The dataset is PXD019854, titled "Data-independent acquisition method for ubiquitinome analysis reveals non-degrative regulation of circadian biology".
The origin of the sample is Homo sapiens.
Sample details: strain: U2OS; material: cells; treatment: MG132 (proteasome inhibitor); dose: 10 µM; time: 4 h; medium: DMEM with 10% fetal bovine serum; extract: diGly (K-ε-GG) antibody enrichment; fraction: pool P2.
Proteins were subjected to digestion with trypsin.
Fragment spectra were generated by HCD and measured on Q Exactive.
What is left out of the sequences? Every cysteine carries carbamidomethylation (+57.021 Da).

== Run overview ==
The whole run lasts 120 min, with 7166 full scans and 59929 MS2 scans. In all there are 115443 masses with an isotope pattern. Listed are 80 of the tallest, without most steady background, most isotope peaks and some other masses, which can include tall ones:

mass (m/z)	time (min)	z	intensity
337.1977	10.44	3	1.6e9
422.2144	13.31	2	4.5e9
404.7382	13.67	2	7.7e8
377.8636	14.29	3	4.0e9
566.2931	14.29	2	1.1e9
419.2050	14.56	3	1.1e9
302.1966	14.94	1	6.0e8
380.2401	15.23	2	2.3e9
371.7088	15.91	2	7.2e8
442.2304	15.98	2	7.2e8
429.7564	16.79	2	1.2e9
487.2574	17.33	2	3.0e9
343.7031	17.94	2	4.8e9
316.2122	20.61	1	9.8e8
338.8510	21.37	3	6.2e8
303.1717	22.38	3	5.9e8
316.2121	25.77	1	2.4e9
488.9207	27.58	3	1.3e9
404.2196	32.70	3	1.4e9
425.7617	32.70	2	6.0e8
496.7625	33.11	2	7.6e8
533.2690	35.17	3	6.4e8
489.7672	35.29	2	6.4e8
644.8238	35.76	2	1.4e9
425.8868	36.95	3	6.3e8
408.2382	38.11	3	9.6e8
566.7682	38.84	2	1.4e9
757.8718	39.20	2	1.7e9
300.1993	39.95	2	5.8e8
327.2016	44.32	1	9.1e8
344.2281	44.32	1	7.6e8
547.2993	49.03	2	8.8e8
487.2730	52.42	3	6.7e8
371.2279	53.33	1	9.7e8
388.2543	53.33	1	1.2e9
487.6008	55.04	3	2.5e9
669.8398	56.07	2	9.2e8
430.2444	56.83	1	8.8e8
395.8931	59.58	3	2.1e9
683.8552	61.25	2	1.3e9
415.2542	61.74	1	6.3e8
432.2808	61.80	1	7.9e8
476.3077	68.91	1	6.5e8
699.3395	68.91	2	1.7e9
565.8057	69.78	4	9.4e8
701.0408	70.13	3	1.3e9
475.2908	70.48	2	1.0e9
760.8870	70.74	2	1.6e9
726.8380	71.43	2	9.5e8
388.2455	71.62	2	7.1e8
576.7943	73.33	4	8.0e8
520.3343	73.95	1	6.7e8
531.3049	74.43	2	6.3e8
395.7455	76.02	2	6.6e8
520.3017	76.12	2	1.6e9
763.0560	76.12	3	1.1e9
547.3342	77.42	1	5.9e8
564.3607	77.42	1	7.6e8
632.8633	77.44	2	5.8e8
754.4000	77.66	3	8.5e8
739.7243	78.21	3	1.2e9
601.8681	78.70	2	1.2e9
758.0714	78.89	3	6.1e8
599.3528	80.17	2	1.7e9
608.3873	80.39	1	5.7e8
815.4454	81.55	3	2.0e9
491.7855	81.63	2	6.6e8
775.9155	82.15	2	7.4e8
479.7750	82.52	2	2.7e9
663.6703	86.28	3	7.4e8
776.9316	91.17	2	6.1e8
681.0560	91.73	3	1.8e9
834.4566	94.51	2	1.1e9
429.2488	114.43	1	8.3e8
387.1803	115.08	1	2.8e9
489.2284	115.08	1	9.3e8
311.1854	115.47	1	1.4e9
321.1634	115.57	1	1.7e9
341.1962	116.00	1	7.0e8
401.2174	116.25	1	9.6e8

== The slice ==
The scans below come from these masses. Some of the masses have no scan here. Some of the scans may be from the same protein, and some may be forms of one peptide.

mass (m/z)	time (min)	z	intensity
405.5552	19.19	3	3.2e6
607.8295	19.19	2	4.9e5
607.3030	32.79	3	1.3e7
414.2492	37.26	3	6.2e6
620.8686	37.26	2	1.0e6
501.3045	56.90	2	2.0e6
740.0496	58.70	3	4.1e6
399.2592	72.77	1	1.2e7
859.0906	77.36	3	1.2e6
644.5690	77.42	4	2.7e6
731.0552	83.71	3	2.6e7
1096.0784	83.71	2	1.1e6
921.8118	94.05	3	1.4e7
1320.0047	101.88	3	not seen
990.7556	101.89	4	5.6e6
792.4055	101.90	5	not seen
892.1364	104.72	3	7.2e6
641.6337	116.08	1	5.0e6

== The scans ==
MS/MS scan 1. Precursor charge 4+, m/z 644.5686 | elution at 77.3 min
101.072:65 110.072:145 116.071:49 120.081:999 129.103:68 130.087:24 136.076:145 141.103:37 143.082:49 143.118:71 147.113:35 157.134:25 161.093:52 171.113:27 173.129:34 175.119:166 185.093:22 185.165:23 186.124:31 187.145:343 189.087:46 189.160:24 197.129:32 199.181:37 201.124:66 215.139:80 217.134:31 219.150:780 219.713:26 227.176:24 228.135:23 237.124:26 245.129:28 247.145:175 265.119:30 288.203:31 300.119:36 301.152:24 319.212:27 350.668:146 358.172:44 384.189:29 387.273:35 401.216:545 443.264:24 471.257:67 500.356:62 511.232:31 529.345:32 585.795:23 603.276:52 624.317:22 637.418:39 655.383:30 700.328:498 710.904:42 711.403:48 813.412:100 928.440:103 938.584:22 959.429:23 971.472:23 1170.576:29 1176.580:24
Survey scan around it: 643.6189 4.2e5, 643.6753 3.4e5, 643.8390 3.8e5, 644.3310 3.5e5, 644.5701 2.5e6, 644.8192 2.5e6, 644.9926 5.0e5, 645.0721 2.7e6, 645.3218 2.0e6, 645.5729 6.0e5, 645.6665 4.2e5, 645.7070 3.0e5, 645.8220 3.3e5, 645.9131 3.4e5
Sequence: FVSTPFHEIM(+15.99)SLK(+114.04)DLPSDPER (0.90)
Peak identities: {"175.119": "y1", "401.216": "y3", "603.276": "y5", "700.328": "y6", "350.668": "y6^2+", "813.412": "y7", "928.440": "y8", "1170.576": "y9", "585.795": "y9^2+", "247.145": "b2", "384.189": "y3-NH3", "219.150": "a2", "161.093": "internal ST-CO", "173.129": "internal SL-CO", "185.093": "internal PS", "189.087": "internal ST", "201.124": "internal SL", "217.134": "internal PF-CO", "245.129": "internal PF", "300.119": "internal PSD", "358.172": "internal K(+114.04)D", "443.264": "internal SLK(+114.04)", "471.257": "internal LK(+114.04)D", "511.232": "internal PFHE", "624.317": "internal PFHEI", "110.072": "immonium H", "120.081": "immonium F"}

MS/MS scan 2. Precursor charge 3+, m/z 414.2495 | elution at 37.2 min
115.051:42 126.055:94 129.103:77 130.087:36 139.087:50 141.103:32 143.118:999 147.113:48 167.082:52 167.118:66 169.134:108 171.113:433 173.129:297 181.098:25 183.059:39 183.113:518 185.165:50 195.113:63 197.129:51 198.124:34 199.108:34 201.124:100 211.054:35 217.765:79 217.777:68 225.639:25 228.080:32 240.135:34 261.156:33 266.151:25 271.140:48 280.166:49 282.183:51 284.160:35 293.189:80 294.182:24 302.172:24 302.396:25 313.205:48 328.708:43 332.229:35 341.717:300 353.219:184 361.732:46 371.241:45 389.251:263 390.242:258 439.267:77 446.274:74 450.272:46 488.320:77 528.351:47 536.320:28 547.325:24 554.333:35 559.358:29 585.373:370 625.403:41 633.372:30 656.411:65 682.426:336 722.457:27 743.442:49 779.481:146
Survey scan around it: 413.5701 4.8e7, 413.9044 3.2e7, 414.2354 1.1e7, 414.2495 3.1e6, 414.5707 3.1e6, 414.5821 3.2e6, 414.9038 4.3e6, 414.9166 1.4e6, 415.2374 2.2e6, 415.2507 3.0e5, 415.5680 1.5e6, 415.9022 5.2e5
Sequence: TVTPVSPLGK(+114.04)K (0.98)
Peak identities: {"147.113": "y1", "389.251": "y2", "446.274": "y3", "559.358": "y4", "656.411": "y5", "328.708": "y5^2+", "743.442": "y6", "201.124": "b2", "302.172": "b3", "129.103": "y1-H2O", "130.087": "y1-NH3", "371.241": "y2-H2O", "183.113": "b2-H2O", "284.160": "b3-H2O", "173.129": "a2"}

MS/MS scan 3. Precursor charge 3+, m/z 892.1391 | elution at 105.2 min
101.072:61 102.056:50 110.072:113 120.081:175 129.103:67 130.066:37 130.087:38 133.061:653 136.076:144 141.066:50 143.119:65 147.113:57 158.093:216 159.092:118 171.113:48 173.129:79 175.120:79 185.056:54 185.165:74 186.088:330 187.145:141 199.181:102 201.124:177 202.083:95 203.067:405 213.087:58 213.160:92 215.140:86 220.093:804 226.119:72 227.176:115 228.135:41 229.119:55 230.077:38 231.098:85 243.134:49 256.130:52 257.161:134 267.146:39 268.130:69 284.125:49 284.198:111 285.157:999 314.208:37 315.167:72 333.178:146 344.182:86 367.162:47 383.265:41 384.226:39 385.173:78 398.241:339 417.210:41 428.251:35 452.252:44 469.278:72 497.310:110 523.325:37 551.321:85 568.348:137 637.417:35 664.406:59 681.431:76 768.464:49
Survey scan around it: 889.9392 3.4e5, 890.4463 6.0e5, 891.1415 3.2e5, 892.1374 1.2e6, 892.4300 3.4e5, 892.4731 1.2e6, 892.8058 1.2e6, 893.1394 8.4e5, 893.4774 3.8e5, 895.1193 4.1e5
Sequence: NAVIVALSSK(+114.04)SWDVETATELLLSN (0.90)
Peak identities: {"133.061": "y1", "220.093": "y2", "333.178": "y3", "186.088": "b2", "285.157": "b3", "398.241": "b4", "497.310": "b5", "568.348": "b6", "681.431": "b7", "768.464": "b8", "202.083": "y2-H2O", "203.067": "y2-NH3", "315.167": "y3-H2O", "428.251": "y4-H2O", "267.146": "b3-H2O", "268.130": "b3-NH3", "551.321": "b6-NH3", "664.406": "b7-NH3", "158.093": "a2", "257.161": "a3", "143.119": "internal AV-CO", "171.113": "internal AV", "173.129": "internal LS-CO", "185.165": "internal VI-CO", "199.181": "internal LL-CO", "201.124": "internal LS", "213.087": "internal ET-H2O", "213.160": "internal VI", "215.140": "internal EL-CO", "227.176": "internal LL", "229.119": "internal VE", "231.098": "internal ET", "243.134": "internal EL", "284.198": "internal AVI", "314.208": "internal LLS", "344.182": "internal TEL", "383.265": "internal AVIV", "417.210": "internal SSK(+114.04)", "102.056": "immonium E", "159.092": "immonium W"}

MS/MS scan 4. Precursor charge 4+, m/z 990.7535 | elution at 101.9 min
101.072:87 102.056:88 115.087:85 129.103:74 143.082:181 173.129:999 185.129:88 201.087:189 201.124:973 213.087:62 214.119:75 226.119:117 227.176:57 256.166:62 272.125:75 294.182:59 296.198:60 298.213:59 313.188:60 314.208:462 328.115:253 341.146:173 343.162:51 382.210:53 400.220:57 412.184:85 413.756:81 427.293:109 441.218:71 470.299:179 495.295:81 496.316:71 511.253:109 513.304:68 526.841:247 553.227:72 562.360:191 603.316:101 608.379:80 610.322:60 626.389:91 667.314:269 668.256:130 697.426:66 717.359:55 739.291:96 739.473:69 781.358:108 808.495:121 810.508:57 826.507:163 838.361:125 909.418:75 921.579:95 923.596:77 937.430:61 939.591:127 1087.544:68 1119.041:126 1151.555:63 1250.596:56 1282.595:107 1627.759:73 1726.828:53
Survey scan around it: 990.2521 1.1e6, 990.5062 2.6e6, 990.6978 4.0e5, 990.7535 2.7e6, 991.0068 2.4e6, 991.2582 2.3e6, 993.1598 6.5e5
Sequence: TVLLSLQALLAAAEPDDPQDAVVANQYK(+114.04)QNPEM(+15.99)FK with an M+2 precursor (0.90)
Peak identities: {"294.182": "y2", "441.218": "y3", "667.314": "y5", "781.358": "y6", "909.418": "y7", "1151.555": "y8", "1627.759": "y12", "1726.828": "y13", "1119.041": "y18^2+", "1282.595": "y21^2+", "201.124": "b2", "314.208": "b3", "427.293": "b4", "826.507": "b8", "939.591": "b9", "129.103": "y1-H2O", "603.316": "y5-CH4SO", "717.359": "y6-CH4SO", "1250.596": "y21-CH4SO^2+", "296.198": "b3-H2O", "496.316": "b5-H2O", "808.495": "b8-H2O", "921.579": "b9-H2O", "173.129": "a2", "115.087": "internal AA-CO", "143.082": "internal AA", "185.129": "internal AL", "201.087": "internal AE", "213.087": "internal PD", "214.119": "internal AAA", "226.119": "internal PQ", "227.176": "internal LL", "256.166": "internal LAA", "272.125": "internal AAE", "298.213": "internal ALL", "313.188": "internal LQA", "328.115": "internal PDD", "341.146": "internal DPQ", "343.162": "internal AAAE", "400.220": "internal SLQA", "412.184": "internal PQDA", "511.253": "internal PQDAV", "553.227": "internal PDDPQ", "610.322": "internal PQDAVV", "668.256": "internal PDDPQD", "101.072": "immonium Q", "102.056": "immonium E"}

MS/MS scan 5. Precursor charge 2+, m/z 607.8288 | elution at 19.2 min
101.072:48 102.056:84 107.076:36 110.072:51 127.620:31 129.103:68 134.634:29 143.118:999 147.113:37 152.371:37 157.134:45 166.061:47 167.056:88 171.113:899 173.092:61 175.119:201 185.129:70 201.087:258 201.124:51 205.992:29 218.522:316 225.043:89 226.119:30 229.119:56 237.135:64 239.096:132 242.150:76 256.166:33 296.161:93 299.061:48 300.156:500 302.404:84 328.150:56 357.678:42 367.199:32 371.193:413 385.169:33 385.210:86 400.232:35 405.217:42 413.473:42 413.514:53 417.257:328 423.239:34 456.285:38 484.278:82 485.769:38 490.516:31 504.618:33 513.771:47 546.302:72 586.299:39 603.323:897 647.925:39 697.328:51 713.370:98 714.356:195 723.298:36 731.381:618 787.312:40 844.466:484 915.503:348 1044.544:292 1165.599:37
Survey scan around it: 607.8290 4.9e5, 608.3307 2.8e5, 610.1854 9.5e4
Sequence: AVEALQGEK(+114.04)R (0.99)
Peak identities: {"175.119": "y1", "417.257": "y2", "546.302": "y3", "603.323": "y4", "731.381": "y5", "844.466": "y6", "915.503": "y7", "1044.544": "y8", "171.113": "b2", "300.156": "b3", "371.193": "b4", "484.278": "b5", "400.232": "y2-NH3", "586.299": "y4-NH3", "713.370": "y5-H2O", "714.356": "y5-NH3", "357.678": "y5-NH3^2+", "513.771": "y8-H2O^2+", "143.118": "a2", "456.285": "a5", "157.134": "internal AL-CO", "173.092": "internal EA-CO", "185.129": "internal AL", "201.087": "internal EA", "201.124": "internal VE-CO", "229.119": "internal VE", "242.150": "internal LQ", "101.072": "immonium Q", "102.056": "immonium E"}

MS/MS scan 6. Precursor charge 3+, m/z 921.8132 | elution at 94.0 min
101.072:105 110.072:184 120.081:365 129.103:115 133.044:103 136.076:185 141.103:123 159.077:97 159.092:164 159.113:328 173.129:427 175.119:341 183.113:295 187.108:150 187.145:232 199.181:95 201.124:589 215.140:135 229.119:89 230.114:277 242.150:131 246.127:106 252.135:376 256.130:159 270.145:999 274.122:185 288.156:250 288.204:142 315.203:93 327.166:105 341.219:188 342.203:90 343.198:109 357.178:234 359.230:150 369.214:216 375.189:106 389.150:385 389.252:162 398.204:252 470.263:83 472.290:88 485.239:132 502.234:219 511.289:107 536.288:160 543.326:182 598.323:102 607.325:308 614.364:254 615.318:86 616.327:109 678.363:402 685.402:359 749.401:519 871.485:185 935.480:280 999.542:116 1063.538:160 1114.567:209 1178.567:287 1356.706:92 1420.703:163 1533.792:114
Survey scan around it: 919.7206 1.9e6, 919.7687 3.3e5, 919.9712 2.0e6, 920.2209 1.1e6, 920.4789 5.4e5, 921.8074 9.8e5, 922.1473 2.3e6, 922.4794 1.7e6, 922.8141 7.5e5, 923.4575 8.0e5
Sequence: ISSVTGAICLDILK(+114.04)DQWAAAM(+15.99)TLR (0.99)
Peak identities: {"175.119": "y1", "288.204": "y2", "389.252": "y3", "536.288": "y4", "607.325": "y5", "678.363": "y6", "749.401": "y7", "935.480": "y8", "1063.538": "y9", "1178.567": "y10", "1420.703": "y11", "1533.792": "y12", "201.124": "b2", "288.156": "b3", "616.327": "b7", "1114.567": "b20^2+", "472.290": "y4-CH4SO", "543.326": "y5-CH4SO", "614.364": "y6-CH4SO", "685.402": "y7-CH4SO", "871.485": "y8-CH4SO", "999.542": "y9-CH4SO", "1356.706": "y11-CH4SO", "183.113": "b2-H2O", "270.145": "b3-H2O", "369.214": "b4-H2O", "470.263": "b5-H2O", "598.323": "b7-H2O", "173.129": "a2", "159.077": "internal TG", "159.113": "internal SV-CO", "187.108": "internal SV", "187.145": "internal TL-CO", "215.140": "internal TL", "229.119": "internal LD", "230.114": "internal TGA", "242.150": "internal GAI", "246.127": "internal IC-CO", "274.122": "internal IC", "342.203": "internal LDI", "343.198": "internal TGAI", "375.189": "internal SSVT", "389.150": "internal CLD", "502.234": "internal ICLD", "101.072": "immonium Q", "133.044": "immonium C(cam)", "159.092": "immonium W"}

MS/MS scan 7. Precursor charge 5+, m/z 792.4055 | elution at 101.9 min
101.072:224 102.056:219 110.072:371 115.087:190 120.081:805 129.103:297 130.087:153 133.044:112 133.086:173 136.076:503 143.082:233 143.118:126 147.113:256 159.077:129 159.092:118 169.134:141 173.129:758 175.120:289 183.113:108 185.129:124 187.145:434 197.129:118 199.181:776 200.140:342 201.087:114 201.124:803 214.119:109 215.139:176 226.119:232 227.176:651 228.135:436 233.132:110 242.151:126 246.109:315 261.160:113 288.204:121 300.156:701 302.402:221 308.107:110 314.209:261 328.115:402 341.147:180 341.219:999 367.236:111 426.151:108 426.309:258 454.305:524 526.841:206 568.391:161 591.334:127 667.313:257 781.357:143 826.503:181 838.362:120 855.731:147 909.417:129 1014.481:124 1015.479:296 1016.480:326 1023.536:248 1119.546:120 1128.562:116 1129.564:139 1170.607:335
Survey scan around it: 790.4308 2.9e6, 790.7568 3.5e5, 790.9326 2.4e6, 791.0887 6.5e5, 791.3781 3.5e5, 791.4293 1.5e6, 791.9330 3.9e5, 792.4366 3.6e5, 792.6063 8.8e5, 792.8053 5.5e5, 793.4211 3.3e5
Sequence: TVLLSLQALLAAAEPDDPQDAVVANQYK(+114.04)QNPEM(+15.99)FK (0.60)
Peak identities: {"147.113": "y1", "667.313": "y5", "781.357": "y6", "909.417": "y7", "201.124": "b2", "314.209": "b3", "826.503": "b8", "129.103": "y1-H2O", "130.087": "y1-NH3", "183.113": "b2-H2O", "173.129": "a2", "214.119": "internal AAA", "328.115": "internal PDD", "341.147": "internal DPQ", "341.219": "internal AVVA", "101.072": "immonium Q", "102.056": "immonium E", "120.081": "immonium F", "136.076": "immonium Y"}

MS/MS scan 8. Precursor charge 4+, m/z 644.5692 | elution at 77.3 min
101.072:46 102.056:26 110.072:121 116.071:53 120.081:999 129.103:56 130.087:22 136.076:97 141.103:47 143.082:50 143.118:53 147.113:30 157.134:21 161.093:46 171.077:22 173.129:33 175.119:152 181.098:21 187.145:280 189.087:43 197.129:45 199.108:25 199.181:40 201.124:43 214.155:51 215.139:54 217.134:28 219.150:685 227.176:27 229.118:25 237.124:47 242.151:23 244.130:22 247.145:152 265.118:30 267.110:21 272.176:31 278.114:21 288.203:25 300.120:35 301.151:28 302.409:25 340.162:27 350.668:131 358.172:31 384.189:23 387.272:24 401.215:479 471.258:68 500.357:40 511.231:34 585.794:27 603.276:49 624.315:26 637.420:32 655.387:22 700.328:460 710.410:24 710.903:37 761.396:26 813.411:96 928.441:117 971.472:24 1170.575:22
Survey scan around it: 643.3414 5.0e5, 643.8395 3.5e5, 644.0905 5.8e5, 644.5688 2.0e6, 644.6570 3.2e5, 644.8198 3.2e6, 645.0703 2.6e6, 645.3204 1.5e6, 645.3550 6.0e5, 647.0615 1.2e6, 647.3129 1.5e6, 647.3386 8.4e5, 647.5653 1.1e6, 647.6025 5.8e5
The same precursor as scan 1 and at about the same time. Shared peaks include that scan's y3, y5, y6, y6^2+, y7, y8, y9 and y9^2+.
Sequence: FVSTPFHEIM(+15.99)SLK(+114.04)DLPSDPER (0.90)
Peak identities: {"175.119": "y1", "401.215": "y3", "603.276": "y5", "700.328": "y6", "350.668": "y6^2+", "813.411": "y7", "928.441": "y8", "1170.575": "y9", "585.794": "y9^2+", "247.145": "b2", "384.189": "y3-NH3", "219.150": "a2", "161.093": "internal ST-CO", "171.077": "internal ST-H2O", "173.129": "internal SL-CO", "181.098": "internal TP-H2O", "189.087": "internal ST", "199.108": "internal TP", "201.124": "internal SL", "229.118": "internal DL", "267.110": "internal HE", "300.120": "internal PSD", "358.172": "internal K(+114.04)D", "471.258": "internal LK(+114.04)D", "511.231": "internal PFHE", "624.315": "internal PFHEI", "102.056": "immonium E", "110.072": "immonium H", "120.081": "immonium F"}

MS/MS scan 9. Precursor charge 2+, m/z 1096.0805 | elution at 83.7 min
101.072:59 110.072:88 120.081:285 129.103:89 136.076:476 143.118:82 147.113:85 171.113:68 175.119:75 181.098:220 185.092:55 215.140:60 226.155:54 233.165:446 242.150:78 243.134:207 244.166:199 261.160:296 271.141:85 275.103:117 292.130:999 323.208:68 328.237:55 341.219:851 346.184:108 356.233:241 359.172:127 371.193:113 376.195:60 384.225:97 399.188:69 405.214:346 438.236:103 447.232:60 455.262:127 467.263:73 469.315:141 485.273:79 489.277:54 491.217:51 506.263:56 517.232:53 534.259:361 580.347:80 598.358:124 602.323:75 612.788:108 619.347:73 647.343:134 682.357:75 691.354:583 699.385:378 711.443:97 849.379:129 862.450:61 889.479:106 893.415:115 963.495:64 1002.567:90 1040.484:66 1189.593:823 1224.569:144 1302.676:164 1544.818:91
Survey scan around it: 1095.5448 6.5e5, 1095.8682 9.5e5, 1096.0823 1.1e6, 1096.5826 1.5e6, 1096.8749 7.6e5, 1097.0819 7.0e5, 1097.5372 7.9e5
Sequence: YQLEIK(+114.04)IPETYPFNPPK (0.99)
Peak identities: {"147.113": "y1", "244.166": "y2", "341.219": "y3", "455.262": "y4", "699.385": "y6", "862.450": "y7", "963.495": "y8", "1189.593": "y10", "1302.676": "y11", "1544.818": "y12", "292.130": "b2", "405.214": "b3", "534.259": "b4", "647.343": "b5", "889.479": "b6", "1002.567": "b7", "129.103": "y1-H2O", "226.155": "y2-H2O", "323.208": "y3-H2O", "438.236": "y4-NH3", "682.357": "y6-NH3", "275.103": "b2-NH3", "517.232": "b4-NH3", "506.263": "a4", "619.347": "a5", "215.140": "internal LE-CO", "242.150": "internal QL", "243.134": "internal LE", "328.237": "internal IK(+114.04)-CO", "356.233": "internal IK(+114.04)", "359.172": "internal PFN", "371.193": "internal QLE", "467.263": "internal EIK(+114.04)-H2O", "469.315": "internal IK(+114.04)I", "485.273": "internal EIK(+114.04)", "491.217": "internal PETY", "598.358": "internal LEIK(+114.04)", "101.072": "immonium Q", "120.081": "immonium F", "136.076": "immonium Y"}

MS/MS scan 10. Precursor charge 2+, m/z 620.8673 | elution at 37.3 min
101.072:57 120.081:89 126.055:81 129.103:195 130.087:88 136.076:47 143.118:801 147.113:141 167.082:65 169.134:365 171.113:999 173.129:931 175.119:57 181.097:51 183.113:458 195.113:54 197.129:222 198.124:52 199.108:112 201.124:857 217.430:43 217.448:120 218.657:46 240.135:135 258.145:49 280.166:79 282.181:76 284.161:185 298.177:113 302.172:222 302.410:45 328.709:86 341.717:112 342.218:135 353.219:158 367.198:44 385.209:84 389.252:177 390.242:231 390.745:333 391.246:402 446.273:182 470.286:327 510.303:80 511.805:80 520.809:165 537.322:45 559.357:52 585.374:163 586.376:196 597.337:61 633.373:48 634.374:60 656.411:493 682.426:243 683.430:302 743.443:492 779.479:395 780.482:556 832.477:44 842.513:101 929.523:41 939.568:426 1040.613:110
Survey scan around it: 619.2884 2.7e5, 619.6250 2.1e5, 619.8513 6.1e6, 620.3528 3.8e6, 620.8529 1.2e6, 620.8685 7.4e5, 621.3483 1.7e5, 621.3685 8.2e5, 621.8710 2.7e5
The same neutral mass as scan 2, in a different charge state and at about the same time. Recurring here: that scan's b3, y1, y2, y3, y4, y5, y5^2+ and y6.
Sequence: TVTPVSPLGK(+114.04)K (0.99)
Peak identities: {"147.113": "y1", "389.252": "y2", "446.273": "y3", "559.357": "y4", "656.411": "y5", "328.709": "y5^2+", "743.443": "y6", "842.513": "y7", "939.568": "y8", "470.286": "y8^2+", "1040.613": "y9", "520.809": "y9^2+", "201.124": "b2", "302.172": "b3", "129.103": "y1-H2O", "130.087": "y1-NH3", "511.805": "y9-H2O^2+", "183.113": "b2-H2O", "284.161": "b3-H2O", "173.129": "a2", "143.118": "internal LG-CO", "169.134": "internal PV-CO", "171.113": "internal LG", "181.097": "internal TP-H2O", "197.129": "internal PV", "199.108": "internal TP", "280.166": "internal VTP-H2O", "298.177": "internal VTP", "385.209": "internal TPVS", "510.303": "internal PLGK(+114.04)"}

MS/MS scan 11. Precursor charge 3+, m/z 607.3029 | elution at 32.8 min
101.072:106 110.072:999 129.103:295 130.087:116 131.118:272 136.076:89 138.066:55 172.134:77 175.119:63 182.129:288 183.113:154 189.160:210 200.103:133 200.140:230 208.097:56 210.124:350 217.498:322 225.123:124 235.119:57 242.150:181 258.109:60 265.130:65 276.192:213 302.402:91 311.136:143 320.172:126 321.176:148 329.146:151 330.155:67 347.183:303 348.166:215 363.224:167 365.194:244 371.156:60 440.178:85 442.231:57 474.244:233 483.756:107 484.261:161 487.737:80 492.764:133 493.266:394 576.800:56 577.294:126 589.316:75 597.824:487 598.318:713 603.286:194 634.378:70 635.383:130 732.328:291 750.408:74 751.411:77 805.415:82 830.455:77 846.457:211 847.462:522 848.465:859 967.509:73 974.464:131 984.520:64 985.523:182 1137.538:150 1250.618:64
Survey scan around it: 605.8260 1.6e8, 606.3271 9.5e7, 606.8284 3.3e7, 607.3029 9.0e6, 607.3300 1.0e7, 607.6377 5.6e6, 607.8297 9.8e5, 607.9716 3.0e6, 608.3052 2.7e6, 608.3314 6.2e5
Sequence: LQEAQLYK(+114.04)EEGNQR (0.90)
Peak identities: {"175.119": "y1", "474.244": "y4", "603.286": "y5", "732.328": "y6", "974.464": "y7", "487.737": "y7^2+", "1137.538": "y8", "1250.618": "y9", "242.150": "b2", "442.231": "b4", "225.123": "b2-NH3", "101.072": "immonium Q", "136.076": "immonium Y"}

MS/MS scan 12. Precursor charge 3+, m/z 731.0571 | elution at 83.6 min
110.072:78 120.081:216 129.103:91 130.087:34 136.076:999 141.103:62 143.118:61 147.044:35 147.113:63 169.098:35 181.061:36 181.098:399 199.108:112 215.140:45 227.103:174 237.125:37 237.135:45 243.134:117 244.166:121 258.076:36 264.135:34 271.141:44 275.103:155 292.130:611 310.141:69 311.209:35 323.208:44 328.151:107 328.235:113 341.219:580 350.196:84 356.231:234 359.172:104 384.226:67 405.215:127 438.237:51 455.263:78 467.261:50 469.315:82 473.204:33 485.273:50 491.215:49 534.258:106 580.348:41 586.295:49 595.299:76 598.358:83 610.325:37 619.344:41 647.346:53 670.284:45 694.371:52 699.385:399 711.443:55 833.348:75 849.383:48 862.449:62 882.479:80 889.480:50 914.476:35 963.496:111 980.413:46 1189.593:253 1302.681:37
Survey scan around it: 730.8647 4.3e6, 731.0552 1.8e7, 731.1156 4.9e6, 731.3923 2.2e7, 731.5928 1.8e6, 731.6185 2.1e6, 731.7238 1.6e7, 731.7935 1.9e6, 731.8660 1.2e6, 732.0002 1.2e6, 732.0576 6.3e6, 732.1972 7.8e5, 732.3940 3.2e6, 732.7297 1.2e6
Same neutral mass as scan 9, at another charge and at about the same time. Recurring here: scan 9's y2, y3, y4, y6, y7, y8, y10 and y11.
Sequence: YQLEIK(+114.04)IPETYPFNPPK (0.99)
Peak identities: {"147.113": "y1", "244.166": "y2", "341.219": "y3", "455.263": "y4", "699.385": "y6", "350.196": "y6^2+", "862.449": "y7", "963.496": "y8", "1189.593": "y10", "595.299": "y10^2+", "1302.681": "y11", "292.130": "b2", "405.215": "b3", "534.258": "b4", "647.346": "b5", "889.480": "b6", "129.103": "y1-H2O", "130.087": "y1-NH3", "323.208": "y3-H2O", "438.237": "y4-NH3", "586.295": "y10-H2O^2+", "275.103": "b2-NH3", "264.135": "a2", "619.344": "a5", "199.108": "internal PE-CO", "215.140": "internal LE-CO", "227.103": "internal PE", "243.134": "internal LE", "310.141": "internal PET-H2O", "328.151": "internal PET", "328.235": "internal IK(+114.04)-CO", "356.231": "internal IK(+114.04)", "359.172": "internal PFN", "467.261": "internal EIK(+114.04)-H2O", "469.315": "internal IK(+114.04)I", "485.273": "internal EIK(+114.04)", "491.215": "internal PETY", "598.358": "internal LEIK(+114.04)", "120.081": "immonium F", "136.076": "immonium Y"}

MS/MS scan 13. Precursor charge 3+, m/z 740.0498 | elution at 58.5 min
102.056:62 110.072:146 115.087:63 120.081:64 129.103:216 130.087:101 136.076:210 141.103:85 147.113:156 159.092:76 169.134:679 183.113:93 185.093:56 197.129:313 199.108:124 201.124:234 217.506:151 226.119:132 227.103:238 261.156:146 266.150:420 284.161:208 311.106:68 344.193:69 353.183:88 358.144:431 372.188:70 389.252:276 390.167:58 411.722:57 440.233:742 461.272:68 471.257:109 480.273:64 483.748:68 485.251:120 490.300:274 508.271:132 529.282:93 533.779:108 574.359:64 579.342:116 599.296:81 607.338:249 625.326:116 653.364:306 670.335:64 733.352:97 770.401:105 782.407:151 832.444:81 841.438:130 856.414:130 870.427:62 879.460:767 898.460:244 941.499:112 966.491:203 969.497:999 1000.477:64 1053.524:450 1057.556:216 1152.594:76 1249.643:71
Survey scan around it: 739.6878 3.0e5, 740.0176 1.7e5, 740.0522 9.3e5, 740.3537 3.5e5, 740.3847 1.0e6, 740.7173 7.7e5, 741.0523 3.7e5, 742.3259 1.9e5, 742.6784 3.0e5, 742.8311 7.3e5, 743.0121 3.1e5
Sequence: LWAHVYAGAPVSSPEYTK(+114.04)K (0.99)
Peak identities: {"147.113": "y1", "389.252": "y2", "490.300": "y3", "653.364": "y4", "782.407": "y5", "879.460": "y6", "440.233": "y6^2+", "966.491": "y7", "483.748": "y7^2+", "1053.524": "y8", "1152.594": "y9", "1249.643": "y10", "625.326": "y10^2+", "508.271": "b4", "607.338": "b5", "770.401": "b6", "841.438": "b7", "898.460": "b8", "969.497": "b9", "485.251": "b9^2+", "533.779": "b10^2+", "129.103": "y1-H2O", "130.087": "y1-NH3", "480.273": "a4", "579.342": "a5", "941.499": "a9", "169.134": "internal PV-CO", "185.093": "internal SP", "197.129": "internal PV", "199.108": "internal PE-CO", "226.119": "internal GAP", "227.103": "internal PE", "266.150": "internal PVS-H2O", "284.161": "internal PVS", "344.193": "internal TK(+114.04)", "390.167": "internal PEY", "733.352": "internal PEYTK(+114.04)", "102.056": "immonium E", "110.072": "immonium H", "136.076": "immonium Y", "159.092": "immonium W"}

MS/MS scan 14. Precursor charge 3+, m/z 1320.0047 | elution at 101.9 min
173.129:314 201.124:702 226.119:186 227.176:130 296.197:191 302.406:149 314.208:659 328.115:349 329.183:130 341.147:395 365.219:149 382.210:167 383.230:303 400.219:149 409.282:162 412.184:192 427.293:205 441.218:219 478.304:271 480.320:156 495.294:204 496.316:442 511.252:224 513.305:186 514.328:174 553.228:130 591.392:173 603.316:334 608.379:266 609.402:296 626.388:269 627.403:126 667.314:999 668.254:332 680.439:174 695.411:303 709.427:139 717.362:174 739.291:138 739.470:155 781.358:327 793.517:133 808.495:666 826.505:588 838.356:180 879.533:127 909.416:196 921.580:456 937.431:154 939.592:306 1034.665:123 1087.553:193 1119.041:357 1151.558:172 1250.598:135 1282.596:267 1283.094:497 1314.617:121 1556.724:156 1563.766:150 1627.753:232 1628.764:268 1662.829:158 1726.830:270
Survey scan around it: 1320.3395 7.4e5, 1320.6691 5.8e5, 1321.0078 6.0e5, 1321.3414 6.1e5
Sequence: TVLLSLQALLAAAEPDDPQDAVVANQYK(+114.04)QNPEM(+15.99)FK (0.99)
Peak identities: {"441.218": "y3", "667.314": "y5", "781.358": "y6", "909.416": "y7", "1151.558": "y8", "1314.617": "y9", "1556.724": "y11", "1627.753": "y12", "1726.830": "y13", "1119.041": "y18^2+", "1282.596": "y21^2+", "201.124": "b2", "314.208": "b3", "427.293": "b4", "514.328": "b5", "627.403": "b6", "826.505": "b8", "939.592": "b9", "603.316": "y5-CH4SO", "717.362": "y6-CH4SO", "1087.553": "y8-CH4SO", "1563.766": "y12-CH4SO", "1662.829": "y13-CH4SO", "1250.598": "y21-CH4SO^2+", "296.197": "b3-H2O", "409.282": "b4-H2O", "496.316": "b5-H2O", "609.402": "b6-H2O", "808.495": "b8-H2O", "921.580": "b9-H2O", "1034.665": "b10-H2O", "173.129": "a2", "226.119": "internal PQ", "227.176": "internal LL", "328.115": "internal PDD", "329.183": "internal SLQ", "341.147": "internal DPQ", "400.219": "internal SLQA", "412.184": "internal PQDA", "511.252": "internal PQDAV", "553.228": "internal PDDPQ", "668.254": "internal PDDPQD", "1283.094": "y21^2+ 13C", "1628.764": "y12 13C"}

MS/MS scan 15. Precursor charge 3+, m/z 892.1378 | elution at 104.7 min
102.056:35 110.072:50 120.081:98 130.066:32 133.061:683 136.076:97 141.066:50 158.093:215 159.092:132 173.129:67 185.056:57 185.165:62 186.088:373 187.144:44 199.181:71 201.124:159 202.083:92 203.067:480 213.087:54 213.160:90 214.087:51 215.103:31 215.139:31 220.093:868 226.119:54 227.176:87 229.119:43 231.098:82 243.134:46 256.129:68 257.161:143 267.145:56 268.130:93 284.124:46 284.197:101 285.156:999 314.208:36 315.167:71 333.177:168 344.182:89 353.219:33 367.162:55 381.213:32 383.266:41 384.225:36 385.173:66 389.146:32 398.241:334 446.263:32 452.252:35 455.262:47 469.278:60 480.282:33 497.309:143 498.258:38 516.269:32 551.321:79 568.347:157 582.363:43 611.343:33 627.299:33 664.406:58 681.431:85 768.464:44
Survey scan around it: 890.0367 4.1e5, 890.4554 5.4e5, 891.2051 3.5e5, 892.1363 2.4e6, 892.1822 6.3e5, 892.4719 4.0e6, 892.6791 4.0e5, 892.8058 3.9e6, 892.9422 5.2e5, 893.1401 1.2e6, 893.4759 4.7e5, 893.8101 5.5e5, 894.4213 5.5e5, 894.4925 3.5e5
The same precursor as scan 3. Shared peaks include that scan's b4, b5, b6, b7, b8, y1, y2 and y3.
Sequence: NAVIVALSSK(+114.04)SWDVETATELLLSN (0.90)
Peak identities: {"133.061": "y1", "220.093": "y2", "333.177": "y3", "446.263": "y4", "186.088": "b2", "285.156": "b3", "398.241": "b4", "497.309": "b5", "568.347": "b6", "681.431": "b7", "768.464": "b8", "202.083": "y2-H2O", "203.067": "y2-NH3", "315.167": "y3-H2O", "267.145": "b3-H2O", "268.130": "b3-NH3", "381.213": "b4-NH3", "480.282": "b5-NH3", "551.321": "b6-NH3", "664.406": "b7-NH3", "158.093": "a2", "257.161": "a3", "173.129": "internal LS-CO", "185.165": "internal VI-CO", "199.181": "internal LL-CO", "201.124": "internal LS", "213.087": "internal ET-H2O", "213.160": "internal VI", "215.103": "internal DV", "215.139": "internal EL-CO", "227.176": "internal LL", "229.119": "internal VE", "231.098": "internal ET", "243.134": "internal EL", "284.197": "internal AVI", "314.208": "internal LLS", "344.182": "internal TEL", "383.266": "internal AVIV", "389.146": "internal SWD", "102.056": "immonium E", "159.092": "immonium W"}

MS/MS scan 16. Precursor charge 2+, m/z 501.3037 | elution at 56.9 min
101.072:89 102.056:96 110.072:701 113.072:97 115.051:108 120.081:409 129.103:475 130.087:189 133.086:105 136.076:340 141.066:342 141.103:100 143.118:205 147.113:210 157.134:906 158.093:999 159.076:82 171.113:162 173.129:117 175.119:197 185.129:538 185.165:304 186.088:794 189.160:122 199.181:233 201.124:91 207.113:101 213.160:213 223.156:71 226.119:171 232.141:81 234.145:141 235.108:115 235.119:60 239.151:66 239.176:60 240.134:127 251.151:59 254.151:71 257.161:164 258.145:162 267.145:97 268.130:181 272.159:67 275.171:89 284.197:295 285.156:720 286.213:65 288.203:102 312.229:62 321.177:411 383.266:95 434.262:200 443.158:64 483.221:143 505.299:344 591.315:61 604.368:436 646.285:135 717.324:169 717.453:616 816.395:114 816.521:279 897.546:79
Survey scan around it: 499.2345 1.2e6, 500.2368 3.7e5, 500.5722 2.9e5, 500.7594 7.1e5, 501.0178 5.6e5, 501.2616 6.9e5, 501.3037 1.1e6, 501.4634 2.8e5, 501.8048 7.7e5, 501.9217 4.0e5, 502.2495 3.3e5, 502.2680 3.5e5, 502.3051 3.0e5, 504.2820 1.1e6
Sequence: NAVIVALSSK (0.99)
Peak identities: {"147.113": "y1", "234.145": "y2", "321.177": "y3", "434.262": "y4", "505.299": "y5", "604.368": "y6", "717.453": "y7", "816.521": "y8", "186.088": "b2", "285.156": "b3", "129.103": "y1-H2O", "130.087": "y1-NH3", "267.145": "b3-H2O", "268.130": "b3-NH3", "158.093": "a2", "257.161": "a3", "254.151": "internal ALS-H2O", "272.159": "internal ALS", "284.197": "internal AVI", "312.229": "internal VIV", "383.266": "internal AVIV"}

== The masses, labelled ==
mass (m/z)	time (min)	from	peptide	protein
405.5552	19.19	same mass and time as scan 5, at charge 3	AVEALQGEK(+114.04)R	BUB1B
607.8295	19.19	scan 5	AVEALQGEK(+114.04)R	BUB1B
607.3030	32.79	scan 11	LQEAQLYK(+114.04)EEGNQR	TTC9C
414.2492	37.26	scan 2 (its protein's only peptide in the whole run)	TVTPVSPLGK(+114.04)K	ULBP2 (or a close relative) (rests on one peptide)
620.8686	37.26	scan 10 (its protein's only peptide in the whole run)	TVTPVSPLGK(+114.04)K	ULBP2 (or a close relative) (rests on one peptide)
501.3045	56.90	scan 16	NAVIVALSSK	UBE2K
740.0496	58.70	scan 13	LWAHVYAGAPVSSPEYTK(+114.04)K	UBE2K
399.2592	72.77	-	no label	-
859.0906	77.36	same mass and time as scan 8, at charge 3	FVSTPFHEIM(+15.99)SLK(+114.04)DLPSDPER	BUB1B
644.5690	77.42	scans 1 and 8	FVSTPFHEIM(+15.99)SLK(+114.04)DLPSDPER	BUB1B
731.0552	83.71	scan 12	YQLEIK(+114.04)IPETYPFNPPK	UBE2K
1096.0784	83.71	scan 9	YQLEIK(+114.04)IPETYPFNPPK	UBE2K
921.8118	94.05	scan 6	ISSVTGAICLDILK(+114.04)DQWAAAM(+15.99)TLR	UBE2K
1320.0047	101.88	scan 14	TVLLSLQALLAAAEPDDPQDAVVANQYK(+114.04)QNPEM(+15.99)FK	UBE2K
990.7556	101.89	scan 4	TVLLSLQALLAAAEPDDPQDAVVANQYK(+114.04)QNPEM(+15.99)FK with an M+2 precursor	UBE2K
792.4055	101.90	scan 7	TVLLSLQALLAAAEPDDPQDAVVANQYK(+114.04)QNPEM(+15.99)FK (uncertain)	UBE2K, if the peptide is right
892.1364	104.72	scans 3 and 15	NAVIVALSSK(+114.04)SWDVETATELLLSN	UBE2K
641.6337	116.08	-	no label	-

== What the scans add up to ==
- Scans 1, 5 and 8: 2 peptides of Mitotic checkpoint serine/threonine-protein kinase BUB1 beta (BUB1B, O60566). These scans cover residues 105-114 and 617-637 of its 1050 residues.
- Scans 3, 4, 6, 9, 12, 13, 14, 15 and 16: 6 peptides of Ubiquitin-conjugating enzyme E2 K (UBE2K, P61086). These scans cover residues 56-72, 84-142, 147-165 and 177-200 of its 200 residues. Scan 7 may belong here too.